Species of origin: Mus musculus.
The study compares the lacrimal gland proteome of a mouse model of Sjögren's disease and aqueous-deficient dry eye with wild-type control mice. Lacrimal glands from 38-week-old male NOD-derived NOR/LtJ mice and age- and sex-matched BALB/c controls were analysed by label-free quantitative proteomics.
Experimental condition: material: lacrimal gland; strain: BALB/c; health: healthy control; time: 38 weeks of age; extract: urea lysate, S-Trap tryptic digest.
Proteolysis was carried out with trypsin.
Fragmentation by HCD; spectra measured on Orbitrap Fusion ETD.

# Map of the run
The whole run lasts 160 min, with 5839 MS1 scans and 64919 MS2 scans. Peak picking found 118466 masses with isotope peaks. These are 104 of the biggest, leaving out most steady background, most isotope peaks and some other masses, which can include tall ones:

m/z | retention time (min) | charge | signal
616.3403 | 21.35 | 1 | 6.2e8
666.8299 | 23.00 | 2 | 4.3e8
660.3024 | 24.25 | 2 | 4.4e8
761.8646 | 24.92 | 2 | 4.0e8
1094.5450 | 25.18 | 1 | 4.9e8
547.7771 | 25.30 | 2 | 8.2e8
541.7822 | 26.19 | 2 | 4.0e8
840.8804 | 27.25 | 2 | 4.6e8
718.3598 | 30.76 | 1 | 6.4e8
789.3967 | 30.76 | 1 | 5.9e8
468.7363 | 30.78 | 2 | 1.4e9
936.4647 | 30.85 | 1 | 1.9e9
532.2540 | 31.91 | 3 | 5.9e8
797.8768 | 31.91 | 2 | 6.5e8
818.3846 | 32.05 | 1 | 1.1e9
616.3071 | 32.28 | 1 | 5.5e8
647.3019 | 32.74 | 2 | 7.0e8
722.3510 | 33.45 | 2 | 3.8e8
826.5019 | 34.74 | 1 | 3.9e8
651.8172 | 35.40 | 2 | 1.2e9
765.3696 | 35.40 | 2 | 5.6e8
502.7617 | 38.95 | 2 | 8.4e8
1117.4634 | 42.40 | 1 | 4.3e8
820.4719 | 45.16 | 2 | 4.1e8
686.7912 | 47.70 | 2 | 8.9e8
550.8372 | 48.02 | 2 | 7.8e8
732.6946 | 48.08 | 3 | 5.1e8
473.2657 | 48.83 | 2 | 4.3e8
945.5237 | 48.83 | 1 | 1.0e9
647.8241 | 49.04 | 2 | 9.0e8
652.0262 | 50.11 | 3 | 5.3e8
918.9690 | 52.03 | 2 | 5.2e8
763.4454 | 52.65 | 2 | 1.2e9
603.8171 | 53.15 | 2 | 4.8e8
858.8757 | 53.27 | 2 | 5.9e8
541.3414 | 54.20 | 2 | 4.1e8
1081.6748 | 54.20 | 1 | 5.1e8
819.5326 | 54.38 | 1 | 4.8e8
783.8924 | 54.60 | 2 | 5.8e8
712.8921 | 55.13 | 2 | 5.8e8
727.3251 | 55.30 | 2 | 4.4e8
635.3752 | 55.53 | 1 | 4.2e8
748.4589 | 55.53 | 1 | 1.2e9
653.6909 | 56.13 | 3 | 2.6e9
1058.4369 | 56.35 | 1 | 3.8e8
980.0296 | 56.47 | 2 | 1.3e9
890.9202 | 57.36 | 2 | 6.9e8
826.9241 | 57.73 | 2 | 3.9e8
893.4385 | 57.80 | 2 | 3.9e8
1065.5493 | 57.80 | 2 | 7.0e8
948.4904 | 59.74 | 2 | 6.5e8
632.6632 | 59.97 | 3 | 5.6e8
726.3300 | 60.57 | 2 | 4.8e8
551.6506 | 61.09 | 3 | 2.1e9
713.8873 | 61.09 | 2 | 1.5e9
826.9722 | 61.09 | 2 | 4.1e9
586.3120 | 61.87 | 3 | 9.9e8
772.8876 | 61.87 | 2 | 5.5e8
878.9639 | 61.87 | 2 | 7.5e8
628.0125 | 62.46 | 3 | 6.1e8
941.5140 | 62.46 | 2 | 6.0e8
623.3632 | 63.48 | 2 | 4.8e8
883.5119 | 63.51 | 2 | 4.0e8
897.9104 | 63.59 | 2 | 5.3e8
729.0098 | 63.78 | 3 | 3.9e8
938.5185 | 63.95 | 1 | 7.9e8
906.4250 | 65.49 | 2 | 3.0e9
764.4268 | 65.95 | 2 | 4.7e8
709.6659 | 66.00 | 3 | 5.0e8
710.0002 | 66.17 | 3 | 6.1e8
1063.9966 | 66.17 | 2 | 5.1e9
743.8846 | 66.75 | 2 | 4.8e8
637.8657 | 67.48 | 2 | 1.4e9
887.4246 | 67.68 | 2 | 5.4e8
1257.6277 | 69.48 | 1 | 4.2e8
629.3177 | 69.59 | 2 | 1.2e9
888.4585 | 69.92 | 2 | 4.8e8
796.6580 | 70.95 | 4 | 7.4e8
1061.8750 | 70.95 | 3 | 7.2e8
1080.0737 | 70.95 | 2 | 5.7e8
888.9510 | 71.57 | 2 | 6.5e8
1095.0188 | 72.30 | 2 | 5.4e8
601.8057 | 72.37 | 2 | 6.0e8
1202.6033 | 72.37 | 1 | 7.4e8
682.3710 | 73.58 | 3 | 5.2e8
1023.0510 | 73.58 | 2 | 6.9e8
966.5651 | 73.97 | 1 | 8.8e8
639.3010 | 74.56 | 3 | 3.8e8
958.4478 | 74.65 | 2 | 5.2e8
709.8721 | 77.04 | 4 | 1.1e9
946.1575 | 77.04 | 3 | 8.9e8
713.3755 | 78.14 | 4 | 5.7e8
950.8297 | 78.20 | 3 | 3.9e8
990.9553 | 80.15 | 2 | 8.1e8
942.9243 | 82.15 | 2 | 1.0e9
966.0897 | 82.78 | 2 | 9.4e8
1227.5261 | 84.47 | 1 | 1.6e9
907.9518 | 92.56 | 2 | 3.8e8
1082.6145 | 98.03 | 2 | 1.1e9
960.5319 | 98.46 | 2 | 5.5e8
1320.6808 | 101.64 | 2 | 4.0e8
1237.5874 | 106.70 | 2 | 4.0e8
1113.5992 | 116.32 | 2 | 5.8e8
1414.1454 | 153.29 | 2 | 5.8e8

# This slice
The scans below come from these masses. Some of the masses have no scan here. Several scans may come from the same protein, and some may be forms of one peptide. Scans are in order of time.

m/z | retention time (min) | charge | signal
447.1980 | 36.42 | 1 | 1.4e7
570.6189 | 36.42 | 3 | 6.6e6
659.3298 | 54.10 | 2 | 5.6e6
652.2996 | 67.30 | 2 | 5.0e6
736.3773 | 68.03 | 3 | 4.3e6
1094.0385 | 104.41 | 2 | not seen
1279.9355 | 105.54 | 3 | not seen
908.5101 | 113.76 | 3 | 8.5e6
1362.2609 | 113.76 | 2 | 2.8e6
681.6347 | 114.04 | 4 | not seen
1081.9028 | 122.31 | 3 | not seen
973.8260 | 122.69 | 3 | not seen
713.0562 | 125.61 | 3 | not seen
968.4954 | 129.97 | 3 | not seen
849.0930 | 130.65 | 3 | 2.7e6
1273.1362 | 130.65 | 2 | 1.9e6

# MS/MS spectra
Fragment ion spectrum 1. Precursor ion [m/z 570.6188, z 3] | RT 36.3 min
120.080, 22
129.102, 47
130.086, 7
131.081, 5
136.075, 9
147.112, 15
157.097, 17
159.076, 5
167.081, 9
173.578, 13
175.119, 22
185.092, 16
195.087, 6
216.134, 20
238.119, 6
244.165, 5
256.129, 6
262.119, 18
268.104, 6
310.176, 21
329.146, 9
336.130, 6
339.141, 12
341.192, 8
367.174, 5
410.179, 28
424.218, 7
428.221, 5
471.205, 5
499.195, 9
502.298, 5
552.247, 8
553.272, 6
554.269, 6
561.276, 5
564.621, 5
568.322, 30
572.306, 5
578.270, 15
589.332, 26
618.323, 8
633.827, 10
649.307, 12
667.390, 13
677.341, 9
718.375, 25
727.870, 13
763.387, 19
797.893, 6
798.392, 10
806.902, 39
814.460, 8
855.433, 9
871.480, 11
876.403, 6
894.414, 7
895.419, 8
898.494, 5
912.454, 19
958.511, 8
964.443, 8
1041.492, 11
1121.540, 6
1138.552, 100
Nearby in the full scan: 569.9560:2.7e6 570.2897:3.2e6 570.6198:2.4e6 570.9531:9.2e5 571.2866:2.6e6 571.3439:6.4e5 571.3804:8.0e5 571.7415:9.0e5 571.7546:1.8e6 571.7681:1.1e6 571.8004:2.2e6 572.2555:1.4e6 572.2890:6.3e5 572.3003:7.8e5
Assignment: PSATSKPEGHESLVDR (very strong)
From: Valine--tRNA ligase (Vars1, Q9Z1Q9)
Explained peaks:
m/z 175.119: y1
m/z 502.298: y4
m/z 589.332: y5
m/z 718.375: y6
m/z 912.454: y8
m/z 1041.492: y9
m/z 1138.552: y10
m/z 633.827: y11 2+
m/z 677.341: y12 2+
m/z 727.870: y13 2+
m/z 763.387: y14 2+
m/z 806.902: y15 2+
m/z 185.092: b2
m/z 256.129: b3
m/z 572.306: b6
m/z 798.392: b8
m/z 855.433: b9
m/z 428.221: b9 2+
m/z 1121.540: b11
m/z 895.419: y8-NH3
m/z 797.893: y15-H2O 2+
m/z 167.081: b2-H2O
m/z 238.119: b3-H2O
m/z 157.097: a2
m/z 564.621: p-H2O 3+
m/z 131.081: internal SA-CO
m/z 159.076: internal SA
m/z 195.087: internal GH
m/z 216.134: internal SK

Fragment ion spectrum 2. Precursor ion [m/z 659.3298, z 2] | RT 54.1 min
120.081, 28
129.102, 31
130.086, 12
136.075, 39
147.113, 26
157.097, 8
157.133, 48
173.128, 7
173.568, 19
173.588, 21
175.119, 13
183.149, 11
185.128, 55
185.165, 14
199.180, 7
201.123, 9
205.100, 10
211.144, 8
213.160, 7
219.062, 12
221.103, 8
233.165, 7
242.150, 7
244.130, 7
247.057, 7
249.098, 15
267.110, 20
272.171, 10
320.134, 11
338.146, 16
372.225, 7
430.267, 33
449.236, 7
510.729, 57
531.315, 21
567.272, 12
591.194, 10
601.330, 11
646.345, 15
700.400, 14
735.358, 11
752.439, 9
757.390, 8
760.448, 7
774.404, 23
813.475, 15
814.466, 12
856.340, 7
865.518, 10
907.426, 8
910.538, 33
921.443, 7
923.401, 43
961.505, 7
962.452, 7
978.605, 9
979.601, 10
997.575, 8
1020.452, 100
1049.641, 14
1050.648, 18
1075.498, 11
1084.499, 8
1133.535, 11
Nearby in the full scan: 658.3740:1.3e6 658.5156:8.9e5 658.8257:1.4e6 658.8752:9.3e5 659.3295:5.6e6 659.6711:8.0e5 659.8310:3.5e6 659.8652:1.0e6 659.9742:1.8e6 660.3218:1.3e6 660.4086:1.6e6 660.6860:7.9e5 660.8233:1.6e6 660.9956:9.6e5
Assignment: AILPC[Methylthio]QDTPSVK (very strong)
From: Leukotriene A-4 hydrolase (Lta4h, P24527)
Explained peaks:
m/z 147.113: y1
m/z 430.267: y4
m/z 531.315: y5
m/z 646.345: y6
m/z 774.404: y7
m/z 923.401: y8
m/z 1020.452: y9
m/z 510.729: y9 2+
m/z 1133.535: y10
m/z 567.272: y10 2+
m/z 185.128: b2
m/z 129.102: y1-H2O
m/z 130.086: y1-NH3
m/z 157.133: a2
m/z 183.149: internal LP-CO
m/z 211.144: internal LP
m/z 219.062: internal PC[Methylthio]-CO
m/z 247.057: internal PC[Methylthio]
m/z 591.194: internal PC[Methylthio]QDT

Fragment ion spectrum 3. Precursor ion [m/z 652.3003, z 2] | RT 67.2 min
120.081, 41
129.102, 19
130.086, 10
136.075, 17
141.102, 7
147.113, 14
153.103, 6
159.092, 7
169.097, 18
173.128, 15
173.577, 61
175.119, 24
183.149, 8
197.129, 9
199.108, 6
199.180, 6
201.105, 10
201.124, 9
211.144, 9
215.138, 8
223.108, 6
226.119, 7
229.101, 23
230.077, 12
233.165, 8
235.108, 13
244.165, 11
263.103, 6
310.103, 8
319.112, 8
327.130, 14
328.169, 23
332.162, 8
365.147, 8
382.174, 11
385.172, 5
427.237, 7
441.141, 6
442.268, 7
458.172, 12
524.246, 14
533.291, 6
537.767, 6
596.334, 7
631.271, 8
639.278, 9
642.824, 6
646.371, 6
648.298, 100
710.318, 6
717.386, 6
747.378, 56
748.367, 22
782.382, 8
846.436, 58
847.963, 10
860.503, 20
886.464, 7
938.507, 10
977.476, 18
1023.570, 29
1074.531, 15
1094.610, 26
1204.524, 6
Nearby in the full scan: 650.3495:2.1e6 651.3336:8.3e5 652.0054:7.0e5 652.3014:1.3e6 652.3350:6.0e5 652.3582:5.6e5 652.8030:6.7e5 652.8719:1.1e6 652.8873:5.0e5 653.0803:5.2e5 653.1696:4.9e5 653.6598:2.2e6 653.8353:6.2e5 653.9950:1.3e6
Assignment: DNPMVVPLC[Methylthio]NR (very strong)
From: Valine--tRNA ligase (Vars1, Q9Z1Q9)
Explained peaks:
m/z 175.119: y1
m/z 648.298: y5
m/z 846.436: y7
m/z 977.476: y8
m/z 1074.531: y9
m/z 537.767: y9 2+
m/z 230.077: b2
m/z 327.130: b3
m/z 458.172: b4
m/z 631.271: y5-NH3
m/z 310.103: b3-NH3
m/z 441.141: b4-NH3
m/z 639.278: b6-NH3
m/z 328.169: internal PMV
m/z 427.237: internal PMVV

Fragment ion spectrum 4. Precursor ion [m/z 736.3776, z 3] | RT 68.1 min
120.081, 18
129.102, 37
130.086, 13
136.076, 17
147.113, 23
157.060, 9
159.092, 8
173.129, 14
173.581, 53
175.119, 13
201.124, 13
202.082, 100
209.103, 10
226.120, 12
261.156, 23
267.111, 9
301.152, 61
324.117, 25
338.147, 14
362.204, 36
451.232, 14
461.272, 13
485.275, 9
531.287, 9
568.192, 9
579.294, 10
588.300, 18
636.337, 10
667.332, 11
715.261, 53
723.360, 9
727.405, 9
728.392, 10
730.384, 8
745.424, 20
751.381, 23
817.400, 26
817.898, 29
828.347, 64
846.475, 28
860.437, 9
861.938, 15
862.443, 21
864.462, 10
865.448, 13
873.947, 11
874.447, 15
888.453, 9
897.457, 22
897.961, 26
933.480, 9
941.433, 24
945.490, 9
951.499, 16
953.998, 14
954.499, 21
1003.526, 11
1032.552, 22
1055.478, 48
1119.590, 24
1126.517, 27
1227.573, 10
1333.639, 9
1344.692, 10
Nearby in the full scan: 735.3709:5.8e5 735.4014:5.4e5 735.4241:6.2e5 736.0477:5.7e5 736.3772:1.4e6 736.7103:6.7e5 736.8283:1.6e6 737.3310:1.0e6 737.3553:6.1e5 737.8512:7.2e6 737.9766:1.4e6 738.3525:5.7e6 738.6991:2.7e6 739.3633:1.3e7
Assignment: SNVIAHEISHSWTGNLVTNK (very strong)
From: Leukotriene A-4 hydrolase (Lta4h, P24527)
Explained peaks:
m/z 147.113: y1
m/z 261.156: y2
m/z 362.204: y3
m/z 461.272: y4
m/z 745.424: y7
m/z 846.475: y8
m/z 1032.552: y9
m/z 1119.590: y10
m/z 861.938: y15 2+
m/z 897.457: y16 2+
m/z 953.998: y17 2+
m/z 636.337: y17 3+
m/z 1003.526: y18 2+
m/z 202.082: b2
m/z 301.152: b3
m/z 485.275: b5
m/z 751.381: b7
m/z 864.462: b8
m/z 951.499: b9
m/z 588.300: b11 2+
m/z 817.400: b15 2+
m/z 873.947: b16 2+
m/z 129.102: y1-H2O
m/z 130.086: y1-NH3
m/z 727.405: y7-H2O
m/z 728.392: y7-NH3
m/z 888.453: y16-H2O 2+
m/z 945.490: y17-NH3 2+
m/z 933.480: b9-H2O
m/z 579.294: b11-H2O 2+
m/z 723.360: b13-NH3 2+
m/z 730.384: p-H2O 3+
m/z 173.129: internal IS-CO
m/z 201.124: internal IS
m/z 209.103: internal AH
m/z 267.111: internal HE
m/z 338.147: internal AHE
m/z 451.232: internal IAHE
m/z 159.092: imm. W
m/z 817.898: b15 2+ M+1
m/z 862.443: y15 2+ M+1
m/z 874.447: b16 2+ M+1
m/z 897.961: y16 2+ M+1
m/z 954.499: y17 2+ M+1

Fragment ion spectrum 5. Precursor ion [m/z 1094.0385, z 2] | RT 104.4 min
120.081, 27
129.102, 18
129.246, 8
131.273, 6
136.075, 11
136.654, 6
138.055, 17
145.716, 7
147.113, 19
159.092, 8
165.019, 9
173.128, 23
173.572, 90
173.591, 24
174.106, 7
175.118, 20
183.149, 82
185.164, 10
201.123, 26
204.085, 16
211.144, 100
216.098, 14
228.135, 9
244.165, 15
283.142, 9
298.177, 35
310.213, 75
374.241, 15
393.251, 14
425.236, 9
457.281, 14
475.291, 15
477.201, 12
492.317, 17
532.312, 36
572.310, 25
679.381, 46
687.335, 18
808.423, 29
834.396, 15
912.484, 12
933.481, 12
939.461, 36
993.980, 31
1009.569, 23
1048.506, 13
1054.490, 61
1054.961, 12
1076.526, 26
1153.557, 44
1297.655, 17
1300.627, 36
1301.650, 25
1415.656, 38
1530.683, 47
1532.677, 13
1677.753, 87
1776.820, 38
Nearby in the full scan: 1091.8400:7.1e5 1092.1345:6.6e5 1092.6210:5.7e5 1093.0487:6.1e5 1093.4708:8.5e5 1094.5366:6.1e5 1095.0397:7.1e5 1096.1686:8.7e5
Assignment: SLPIVFDDFVDMEFGTGAVK (very strong)
From: Valine--tRNA ligase (Vars1, Q9Z1Q9)
Explained peaks:
m/z 147.113: y1
m/z 374.241: y4
m/z 475.291: y5
m/z 532.312: y6
m/z 679.381: y7
m/z 808.423: y8
m/z 939.461: y9
m/z 1054.490: y10
m/z 1153.557: y11
m/z 1300.627: y12
m/z 1415.656: y13
m/z 1530.683: y14
m/z 1677.753: y15
m/z 1776.820: y16
m/z 993.980: y18 2+
m/z 201.123: b2
m/z 298.177: b3
m/z 129.102: y1-H2O
m/z 457.281: y5-H2O
m/z 393.251: b4-H2O
m/z 492.317: b5-H2O
m/z 173.128: a2
m/z 183.149: internal LP-CO
m/z 211.144: internal LP
m/z 216.098: internal GTG
m/z 228.135: internal GAV
m/z 310.213: internal PIV
m/z 477.201: internal VFDD
m/z 572.310: internal PIVFD
m/z 687.335: internal PIVFDD
m/z 120.081: imm. F

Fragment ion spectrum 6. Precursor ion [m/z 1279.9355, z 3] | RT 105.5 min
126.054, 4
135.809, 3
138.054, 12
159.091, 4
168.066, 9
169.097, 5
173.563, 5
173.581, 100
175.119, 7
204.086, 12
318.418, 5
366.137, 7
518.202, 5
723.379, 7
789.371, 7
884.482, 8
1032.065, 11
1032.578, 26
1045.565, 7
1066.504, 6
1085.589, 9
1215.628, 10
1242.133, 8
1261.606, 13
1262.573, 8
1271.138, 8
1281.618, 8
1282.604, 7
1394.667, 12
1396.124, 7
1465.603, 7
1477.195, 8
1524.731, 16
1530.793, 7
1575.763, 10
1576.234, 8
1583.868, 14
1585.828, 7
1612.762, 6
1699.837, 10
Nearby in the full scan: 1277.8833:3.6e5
Assignment: APASLC[Methylthio]VTPYPEPSEC[Methylthio]SWKDPEAEAALELALSITR via the M+1 peak (weak)
From: Valine--tRNA ligase (Vars1, Q9Z1Q9), if the peptide is right
Explained peaks:
m/z 175.119: y1
m/z 1583.868: y15
m/z 1281.618: y23 2+
m/z 1394.667: y25 2+
m/z 1524.731: y27 2+
m/z 169.097: b2
m/z 789.371: b8
m/z 159.091: imm. W

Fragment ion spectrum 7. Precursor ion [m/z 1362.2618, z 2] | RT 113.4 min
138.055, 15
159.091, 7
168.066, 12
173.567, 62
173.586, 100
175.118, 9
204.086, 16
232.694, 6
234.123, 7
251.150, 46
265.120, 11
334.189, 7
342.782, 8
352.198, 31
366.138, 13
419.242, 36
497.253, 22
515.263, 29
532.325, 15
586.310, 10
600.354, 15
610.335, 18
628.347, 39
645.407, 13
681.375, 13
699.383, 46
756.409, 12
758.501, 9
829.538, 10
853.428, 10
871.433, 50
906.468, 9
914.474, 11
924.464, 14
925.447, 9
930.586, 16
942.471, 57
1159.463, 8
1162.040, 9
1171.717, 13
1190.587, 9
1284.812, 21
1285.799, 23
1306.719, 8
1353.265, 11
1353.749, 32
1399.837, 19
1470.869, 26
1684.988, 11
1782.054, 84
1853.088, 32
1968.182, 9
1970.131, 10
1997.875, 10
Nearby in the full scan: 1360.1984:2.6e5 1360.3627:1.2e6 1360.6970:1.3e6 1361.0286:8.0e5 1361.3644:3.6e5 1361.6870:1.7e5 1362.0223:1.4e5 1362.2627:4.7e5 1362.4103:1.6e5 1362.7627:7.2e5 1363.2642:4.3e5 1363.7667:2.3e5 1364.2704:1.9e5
Assignment: LHTYLAGDAPTLADLAAVTALLLPFR (very strong)
From: Valine--tRNA ligase (Vars1, Q9Z1Q9)
Explained peaks:
m/z 175.118: y1
m/z 419.242: y3
m/z 532.325: y4
m/z 645.407: y5
m/z 758.501: y6
m/z 829.538: y7
m/z 930.586: y8
m/z 1171.717: y11
m/z 1284.812: y12
m/z 1399.837: y13
m/z 1470.869: y14
m/z 1684.988: y16
m/z 1782.054: y17
m/z 1853.088: y18
m/z 251.150: b2
m/z 352.198: b3
m/z 515.263: b4
m/z 628.347: b5
m/z 699.383: b6
m/z 756.409: b7
m/z 871.433: b8
m/z 942.471: b9
m/z 334.189: b3-H2O
m/z 497.253: b4-H2O
m/z 610.335: b5-H2O
m/z 681.375: b6-H2O
m/z 853.428: b8-H2O
m/z 924.464: b9-H2O
m/z 600.354: a5
m/z 914.474: a9
m/z 1353.265: p-H2O 2+
m/z 1353.749: p-NH3 2+
m/z 265.120: internal TY

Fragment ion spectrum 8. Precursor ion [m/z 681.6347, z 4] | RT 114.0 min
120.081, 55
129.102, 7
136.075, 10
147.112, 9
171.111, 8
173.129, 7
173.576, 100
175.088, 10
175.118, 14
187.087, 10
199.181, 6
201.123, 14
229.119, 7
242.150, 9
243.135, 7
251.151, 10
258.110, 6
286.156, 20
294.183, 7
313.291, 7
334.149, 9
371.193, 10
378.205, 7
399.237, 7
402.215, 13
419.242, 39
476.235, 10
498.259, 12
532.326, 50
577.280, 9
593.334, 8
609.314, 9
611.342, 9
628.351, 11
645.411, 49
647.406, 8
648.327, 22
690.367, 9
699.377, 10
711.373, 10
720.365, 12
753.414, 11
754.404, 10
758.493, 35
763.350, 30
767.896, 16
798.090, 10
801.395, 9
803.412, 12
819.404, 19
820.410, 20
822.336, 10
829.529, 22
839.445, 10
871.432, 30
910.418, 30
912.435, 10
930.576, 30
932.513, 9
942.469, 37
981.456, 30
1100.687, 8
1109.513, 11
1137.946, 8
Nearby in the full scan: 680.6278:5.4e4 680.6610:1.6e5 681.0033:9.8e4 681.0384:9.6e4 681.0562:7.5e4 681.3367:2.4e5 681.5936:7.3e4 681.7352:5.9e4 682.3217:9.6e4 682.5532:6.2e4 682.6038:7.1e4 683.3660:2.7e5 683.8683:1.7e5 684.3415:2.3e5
Same neutral mass as scan 7, in a different charge state. Recurring here: that scan's b9, y1, y3, y4, y5, y6, y7 and y8.
Assignment: LHTYLAGDAPTLADLAAVTALLLPFR (very strong)
From: Valine--tRNA ligase (Vars1, Q9Z1Q9)
Explained peaks:
m/z 175.118: y1
m/z 419.242: y3
m/z 532.326: y4
m/z 645.411: y5
m/z 758.493: y6
m/z 829.529: y7
m/z 930.576: y8
m/z 1100.687: y10
m/z 251.151: b2
m/z 628.351: b5
m/z 699.377: b6
m/z 871.432: b8
m/z 942.469: b9
m/z 720.365: b14 2+
m/z 402.215: y3-NH3
m/z 767.896: b15-H2O 2+
m/z 803.412: b16-H2O 2+
m/z 171.111: internal AV
m/z 173.129: internal VT-CO
m/z 201.123: internal VT
m/z 229.119: internal DL
m/z 242.150: internal LAG
m/z 371.193: internal ADLA
m/z 378.205: internal TYL
m/z 498.259: internal PTLAD
m/z 611.342: internal PTLADL
m/z 120.081: imm. F
m/z 136.075: imm. Y
Likely interfering peptide: VWLYQELQAFDATAEEK (3+), giving y1 147.112, b2 286.156, b3 399.237, y4 476.235, y5 577.280, b5 690.367, y7 763.350, b6 819.404, y8 910.418, y9 981.456, y10 1109.513

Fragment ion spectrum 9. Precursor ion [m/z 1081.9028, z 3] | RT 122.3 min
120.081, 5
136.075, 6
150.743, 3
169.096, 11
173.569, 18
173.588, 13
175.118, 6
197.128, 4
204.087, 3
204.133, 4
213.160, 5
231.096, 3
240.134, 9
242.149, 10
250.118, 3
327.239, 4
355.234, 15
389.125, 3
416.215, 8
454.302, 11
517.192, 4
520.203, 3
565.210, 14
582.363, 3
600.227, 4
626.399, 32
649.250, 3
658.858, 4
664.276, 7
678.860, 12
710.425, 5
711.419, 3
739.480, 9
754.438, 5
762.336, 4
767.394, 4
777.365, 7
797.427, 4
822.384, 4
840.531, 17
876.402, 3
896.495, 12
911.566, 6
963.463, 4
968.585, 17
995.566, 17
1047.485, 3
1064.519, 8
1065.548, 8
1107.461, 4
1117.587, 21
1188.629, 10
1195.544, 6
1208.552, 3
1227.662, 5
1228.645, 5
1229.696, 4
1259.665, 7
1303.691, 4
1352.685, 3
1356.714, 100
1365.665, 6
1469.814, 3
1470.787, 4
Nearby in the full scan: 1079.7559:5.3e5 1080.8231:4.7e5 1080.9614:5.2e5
Assignment: AAVLVQQWVSYADTELIPAAC[Methylthio]GATLPALGLR (very strong)
From: Valine--tRNA ligase (Vars1, Q9Z1Q9)
Explained peaks:
m/z 175.118: y1
m/z 626.399: y6
m/z 739.480: y7
m/z 840.531: y8
m/z 911.566: y9
m/z 968.585: y10
m/z 1117.587: y11
m/z 1188.629: y12
m/z 1259.665: y13
m/z 1356.714: y14
m/z 678.860: y14 2+
m/z 1469.814: y15
m/z 242.149: b3
m/z 355.234: b4
m/z 454.302: b5
m/z 582.363: b6
m/z 710.425: b7
m/z 896.495: b8
m/z 995.566: b9
m/z 1227.662: b11-H2O
m/z 1228.645: b11-NH3
m/z 327.239: a4
m/z 169.096: internal PA
m/z 213.160: internal VL
m/z 231.096: internal TE
m/z 240.134: internal PAA
m/z 517.192: internal PAAC[Methylthio]GA
m/z 136.075: imm. Y

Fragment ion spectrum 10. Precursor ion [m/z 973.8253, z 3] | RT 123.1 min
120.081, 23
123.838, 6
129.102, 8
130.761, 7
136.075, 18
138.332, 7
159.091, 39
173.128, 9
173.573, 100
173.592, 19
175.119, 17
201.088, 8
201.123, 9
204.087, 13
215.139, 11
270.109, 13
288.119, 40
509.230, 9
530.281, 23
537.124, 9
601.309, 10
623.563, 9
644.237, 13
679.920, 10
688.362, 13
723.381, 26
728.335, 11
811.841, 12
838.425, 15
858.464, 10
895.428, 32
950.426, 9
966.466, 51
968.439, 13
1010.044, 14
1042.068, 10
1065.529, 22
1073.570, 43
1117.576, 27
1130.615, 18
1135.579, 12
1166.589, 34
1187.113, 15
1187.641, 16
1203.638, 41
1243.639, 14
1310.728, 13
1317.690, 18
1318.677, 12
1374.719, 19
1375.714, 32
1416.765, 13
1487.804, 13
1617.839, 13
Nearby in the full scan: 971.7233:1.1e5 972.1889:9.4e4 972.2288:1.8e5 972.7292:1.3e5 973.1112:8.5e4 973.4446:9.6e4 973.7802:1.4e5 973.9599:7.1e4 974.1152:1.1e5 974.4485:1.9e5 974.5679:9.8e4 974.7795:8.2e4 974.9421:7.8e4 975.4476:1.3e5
Assignment: ADTMQNIESTIVELGSIFQQLAHM[Oxidation]VK (strong)
From: Syntaxin-5 (Stx5, Q8K1E0)
Explained peaks:
m/z 530.281: y4
m/z 601.309: y5
m/z 1117.576: y9
m/z 1317.690: y11
m/z 1374.719: y12
m/z 1487.804: y13
m/z 858.464: y15 2+
m/z 1073.570: y19 2+
m/z 1187.113: y21 2+
m/z 288.119: b3
m/z 129.102: y1-H2O
m/z 1310.728: y12-CH4SO
m/z 270.109: b3-H2O
m/z 644.237: b6-NH3
m/z 120.081: imm. F
m/z 1375.714: y12 M+1

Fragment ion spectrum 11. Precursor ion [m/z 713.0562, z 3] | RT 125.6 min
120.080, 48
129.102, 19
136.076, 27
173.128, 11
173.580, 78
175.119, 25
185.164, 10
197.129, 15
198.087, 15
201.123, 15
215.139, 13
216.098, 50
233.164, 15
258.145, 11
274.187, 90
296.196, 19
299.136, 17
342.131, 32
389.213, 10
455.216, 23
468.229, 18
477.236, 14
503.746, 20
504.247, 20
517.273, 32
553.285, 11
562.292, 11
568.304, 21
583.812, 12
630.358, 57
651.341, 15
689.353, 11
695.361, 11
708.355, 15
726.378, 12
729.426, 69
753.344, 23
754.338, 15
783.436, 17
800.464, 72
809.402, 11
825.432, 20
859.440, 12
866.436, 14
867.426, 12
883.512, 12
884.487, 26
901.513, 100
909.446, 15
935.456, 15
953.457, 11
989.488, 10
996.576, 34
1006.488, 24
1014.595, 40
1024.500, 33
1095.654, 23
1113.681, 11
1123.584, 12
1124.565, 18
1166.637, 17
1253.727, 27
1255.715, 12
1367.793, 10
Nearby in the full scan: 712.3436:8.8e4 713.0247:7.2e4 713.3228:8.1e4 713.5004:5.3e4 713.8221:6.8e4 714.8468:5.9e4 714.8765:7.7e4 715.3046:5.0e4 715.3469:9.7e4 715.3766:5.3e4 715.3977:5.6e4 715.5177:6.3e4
Assignment: NTT[Dehydrated]PDELLSAVLTAVLQDVR (very weak); NTTPD[Dehydrated]ELLSAVLTAVLQDVR (very weak); NTTPDELLS[Dehydrated]AVLTAVLQDVR (very weak); NTTPDE[Dehydrated]LLSAVLTAVLQDVR (very weak)
From: 3-ketoacyl-CoA thiolase A, peroxisomal (Acaa1a, Q921H8)
Explained peaks for the first candidate:
m/z 175.119: y1
m/z 274.187: y2
m/z 389.213: y3
m/z 517.273: y4
m/z 630.358: y5
m/z 729.426: y6
m/z 800.464: y7
m/z 901.513: y8
m/z 1014.595: y9
m/z 216.098: b2
m/z 299.136: b3
m/z 753.344: b7
m/z 866.436: b8
m/z 953.457: b9
m/z 1024.500: b10
m/z 783.436: y7-NH3
m/z 883.512: y8-H2O
m/z 884.487: y8-NH3
m/z 996.576: y9-H2O
m/z 1095.654: y10-H2O
m/z 1253.727: y12-H2O
m/z 1367.793: y13-NH3
m/z 198.087: b2-H2O
m/z 935.456: b9-H2O
m/z 1006.488: b10-H2O
m/z 173.128: internal LS-CO
m/z 197.129: internal LT-H2O
m/z 201.123: internal LS
m/z 215.139: internal LT
m/z 258.145: internal SAV
m/z 342.131: internal PDE
m/z 455.216: internal PDEL

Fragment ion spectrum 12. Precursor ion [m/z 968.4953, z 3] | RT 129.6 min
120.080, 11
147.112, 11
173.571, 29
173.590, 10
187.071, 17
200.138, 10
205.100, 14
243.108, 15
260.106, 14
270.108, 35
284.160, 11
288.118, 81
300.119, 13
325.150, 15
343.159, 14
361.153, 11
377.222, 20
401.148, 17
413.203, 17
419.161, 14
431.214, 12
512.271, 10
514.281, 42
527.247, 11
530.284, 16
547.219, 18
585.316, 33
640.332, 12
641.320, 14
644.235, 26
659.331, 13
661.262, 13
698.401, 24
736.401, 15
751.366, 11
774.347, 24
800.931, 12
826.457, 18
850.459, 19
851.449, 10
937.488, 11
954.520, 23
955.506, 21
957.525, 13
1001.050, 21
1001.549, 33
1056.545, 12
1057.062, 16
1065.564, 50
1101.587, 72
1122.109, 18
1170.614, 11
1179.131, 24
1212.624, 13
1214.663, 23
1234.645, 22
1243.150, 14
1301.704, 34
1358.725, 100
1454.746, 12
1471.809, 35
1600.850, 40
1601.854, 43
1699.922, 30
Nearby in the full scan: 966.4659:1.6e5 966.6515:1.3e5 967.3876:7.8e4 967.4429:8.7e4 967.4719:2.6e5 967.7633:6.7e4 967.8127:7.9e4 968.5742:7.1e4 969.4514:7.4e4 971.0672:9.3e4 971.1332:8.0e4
Compared with scan 10, this peptide measures about 15.99 Da lighter. The peaks in common include that scan's b3. Shifted by that mass: that scan's y4 to 514.281, y5 to 585.316, y9 to 1101.587, y11 to 1301.704, y12 to 1358.725.
Assignment: ADTMQNIESTIVELGSIFQQLAHMVK (very strong)
From: Syntaxin-5 (Stx5, Q8K1E0)
Explained peaks:
m/z 147.112: y1
m/z 377.222: y3
m/z 514.281: y4
m/z 585.316: y5
m/z 698.401: y6
m/z 826.457: y7
m/z 954.520: y8
m/z 1101.587: y9
m/z 1214.663: y10
m/z 1301.704: y11
m/z 1358.725: y12
m/z 1471.809: y13
m/z 736.401: y13 2+
m/z 1600.850: y14
m/z 800.931: y14 2+
m/z 1699.922: y15
m/z 850.459: y15 2+
m/z 957.525: y17 2+
m/z 1001.050: y18 2+
m/z 1065.564: y19 2+
m/z 1122.109: y20 2+
m/z 1179.131: y21 2+
m/z 1243.150: y22 2+
m/z 187.071: b2
m/z 288.118: b3
m/z 419.161: b4
m/z 547.219: b5
m/z 661.262: b6
m/z 774.347: b7
m/z 937.488: y8-NH3
m/z 1057.062: y19-NH3 2+
m/z 1170.614: y21-NH3 2+
m/z 1234.645: y22-NH3 2+
m/z 270.108: b3-H2O
m/z 401.148: b4-H2O
m/z 644.235: b6-NH3
m/z 243.108: internal QN
m/z 260.106: internal MQ
m/z 361.153: internal TMQ
m/z 431.214: internal IEST
m/z 120.080: imm. F
m/z 1001.549: y18 2+ M+1
m/z 1601.854: y14 M+1

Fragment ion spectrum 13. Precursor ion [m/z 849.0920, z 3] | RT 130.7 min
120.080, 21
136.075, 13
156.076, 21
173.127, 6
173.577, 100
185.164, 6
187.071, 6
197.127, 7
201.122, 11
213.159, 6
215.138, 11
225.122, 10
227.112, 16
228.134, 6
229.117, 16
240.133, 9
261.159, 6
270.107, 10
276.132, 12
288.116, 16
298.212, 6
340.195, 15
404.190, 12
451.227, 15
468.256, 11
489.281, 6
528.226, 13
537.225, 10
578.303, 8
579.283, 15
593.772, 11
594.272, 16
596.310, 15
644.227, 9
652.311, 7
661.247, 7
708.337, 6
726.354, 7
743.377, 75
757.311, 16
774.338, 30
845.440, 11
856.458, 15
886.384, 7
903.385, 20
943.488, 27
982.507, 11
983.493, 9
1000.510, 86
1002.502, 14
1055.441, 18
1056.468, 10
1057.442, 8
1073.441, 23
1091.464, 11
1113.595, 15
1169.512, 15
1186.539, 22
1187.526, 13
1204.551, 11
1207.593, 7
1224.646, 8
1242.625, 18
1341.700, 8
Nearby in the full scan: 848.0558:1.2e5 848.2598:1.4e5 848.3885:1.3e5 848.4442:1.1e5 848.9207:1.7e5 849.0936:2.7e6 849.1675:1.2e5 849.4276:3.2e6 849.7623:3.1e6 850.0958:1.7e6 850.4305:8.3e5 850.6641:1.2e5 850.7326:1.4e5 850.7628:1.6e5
Compared with scan 12, this peptide measures about 358.21 Da lighter. Shared peaks include that scan's b2, b3, b6 and b7. Moved by the same mass: that scan's y4 to 156.076 (y1 here), y5 to 227.112 (y2 here), y6 to 340.195 (y3 here), y7 to 468.256 (y4 here), y8 to 596.310 (y5 here).
Assignment: ADTMQNIESTIVELGSIFQQLAH (very strong)
From: Syntaxin-5 (Stx5, Q8K1E0)
Explained peaks:
m/z 156.076: y1
m/z 227.112: y2
m/z 340.195: y3
m/z 468.256: y4
m/z 596.310: y5
m/z 743.377: y6
m/z 856.458: y7
m/z 943.488: y8
m/z 1000.510: y9
m/z 1113.595: y10
m/z 1242.625: y11
m/z 1341.700: y12
m/z 187.071: b2
m/z 288.116: b3
m/z 661.247: b6
m/z 774.338: b7
m/z 903.385: b8
m/z 1091.464: b10
m/z 1204.551: b11
m/z 451.227: y4-NH3
m/z 579.283: y5-NH3
m/z 726.354: y6-NH3
m/z 982.507: y9-H2O
m/z 983.493: y9-NH3
m/z 270.107: b3-H2O
m/z 644.227: b6-NH3
m/z 757.311: b7-NH3
m/z 1073.441: b10-H2O
m/z 1186.539: b11-H2O
m/z 1187.526: b11-NH3
m/z 173.127: internal SI-CO
m/z 185.164: internal IV-CO
m/z 197.127: internal TI-H2O
m/z 201.122: internal SI
m/z 213.159: internal IV
m/z 215.138: internal TI
m/z 228.134: internal NI
m/z 229.117: internal VE
m/z 261.159: internal IF
m/z 276.132: internal FQ
m/z 404.190: internal FQQ
m/z 120.080: imm. F

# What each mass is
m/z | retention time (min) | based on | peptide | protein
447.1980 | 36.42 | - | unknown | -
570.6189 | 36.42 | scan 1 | PSATSKPEGHESLVDR | Vars1
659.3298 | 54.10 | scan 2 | AILPC[Methylthio]QDTPSVK | Lta4h
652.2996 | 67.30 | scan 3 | DNPMVVPLC[Methylthio]NR | Vars1
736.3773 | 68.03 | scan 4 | SNVIAHEISHSWTGNLVTNK | Lta4h
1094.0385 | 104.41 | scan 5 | SLPIVFDDFVDMEFGTGAVK | Vars1
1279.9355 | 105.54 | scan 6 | APASLC[Methylthio]VTPYPEPSEC[Methylthio]SWKDPEAEAALELALSITR via the M+1 peak (uncertain) | Vars1, if the peptide is right
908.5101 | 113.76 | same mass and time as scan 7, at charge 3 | LHTYLAGDAPTLADLAAVTALLLPFR | Vars1
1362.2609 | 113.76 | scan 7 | LHTYLAGDAPTLADLAAVTALLLPFR | Vars1
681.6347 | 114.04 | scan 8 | LHTYLAGDAPTLADLAAVTALLLPFR | Vars1
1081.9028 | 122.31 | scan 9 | AAVLVQQWVSYADTELIPAAC[Methylthio]GATLPALGLR | Vars1
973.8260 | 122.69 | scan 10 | ADTMQNIESTIVELGSIFQQLAHM[Oxidation]VK | Stx5
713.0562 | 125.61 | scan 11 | NTT[Dehydrated]PDELLSAVLTAVLQDVR (site uncertain) | Acaa1a
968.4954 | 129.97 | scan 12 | ADTMQNIESTIVELGSIFQQLAHMVK | Stx5
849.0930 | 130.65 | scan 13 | ADTMQNIESTIVELGSIFQQLAH | Stx5
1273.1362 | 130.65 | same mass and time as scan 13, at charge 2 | ADTMQNIESTIVELGSIFQQLAH | Stx5

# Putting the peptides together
- Scans 1, 3, 5, 7, 8 and 9: 5 peptides of Valine--tRNA ligase (Vars1, Q9Z1Q9). These scans cover residues 92-122, 148-173, 571-590, 654-664 and 969-984 of its 1263 residues. Scan 6 may belong here too.
- Scans 2 and 4: 2 peptides of Leukotriene A-4 hydrolase (Lta4h, P24527). These scans cover residues 143-154 and 291-310 of its 611 residues.
- Scans 10, 12 and 13: 2 peptides of Syntaxin-5 (Stx5, Q8K1E0). These scans cover residues 270-295 of its 355 residues.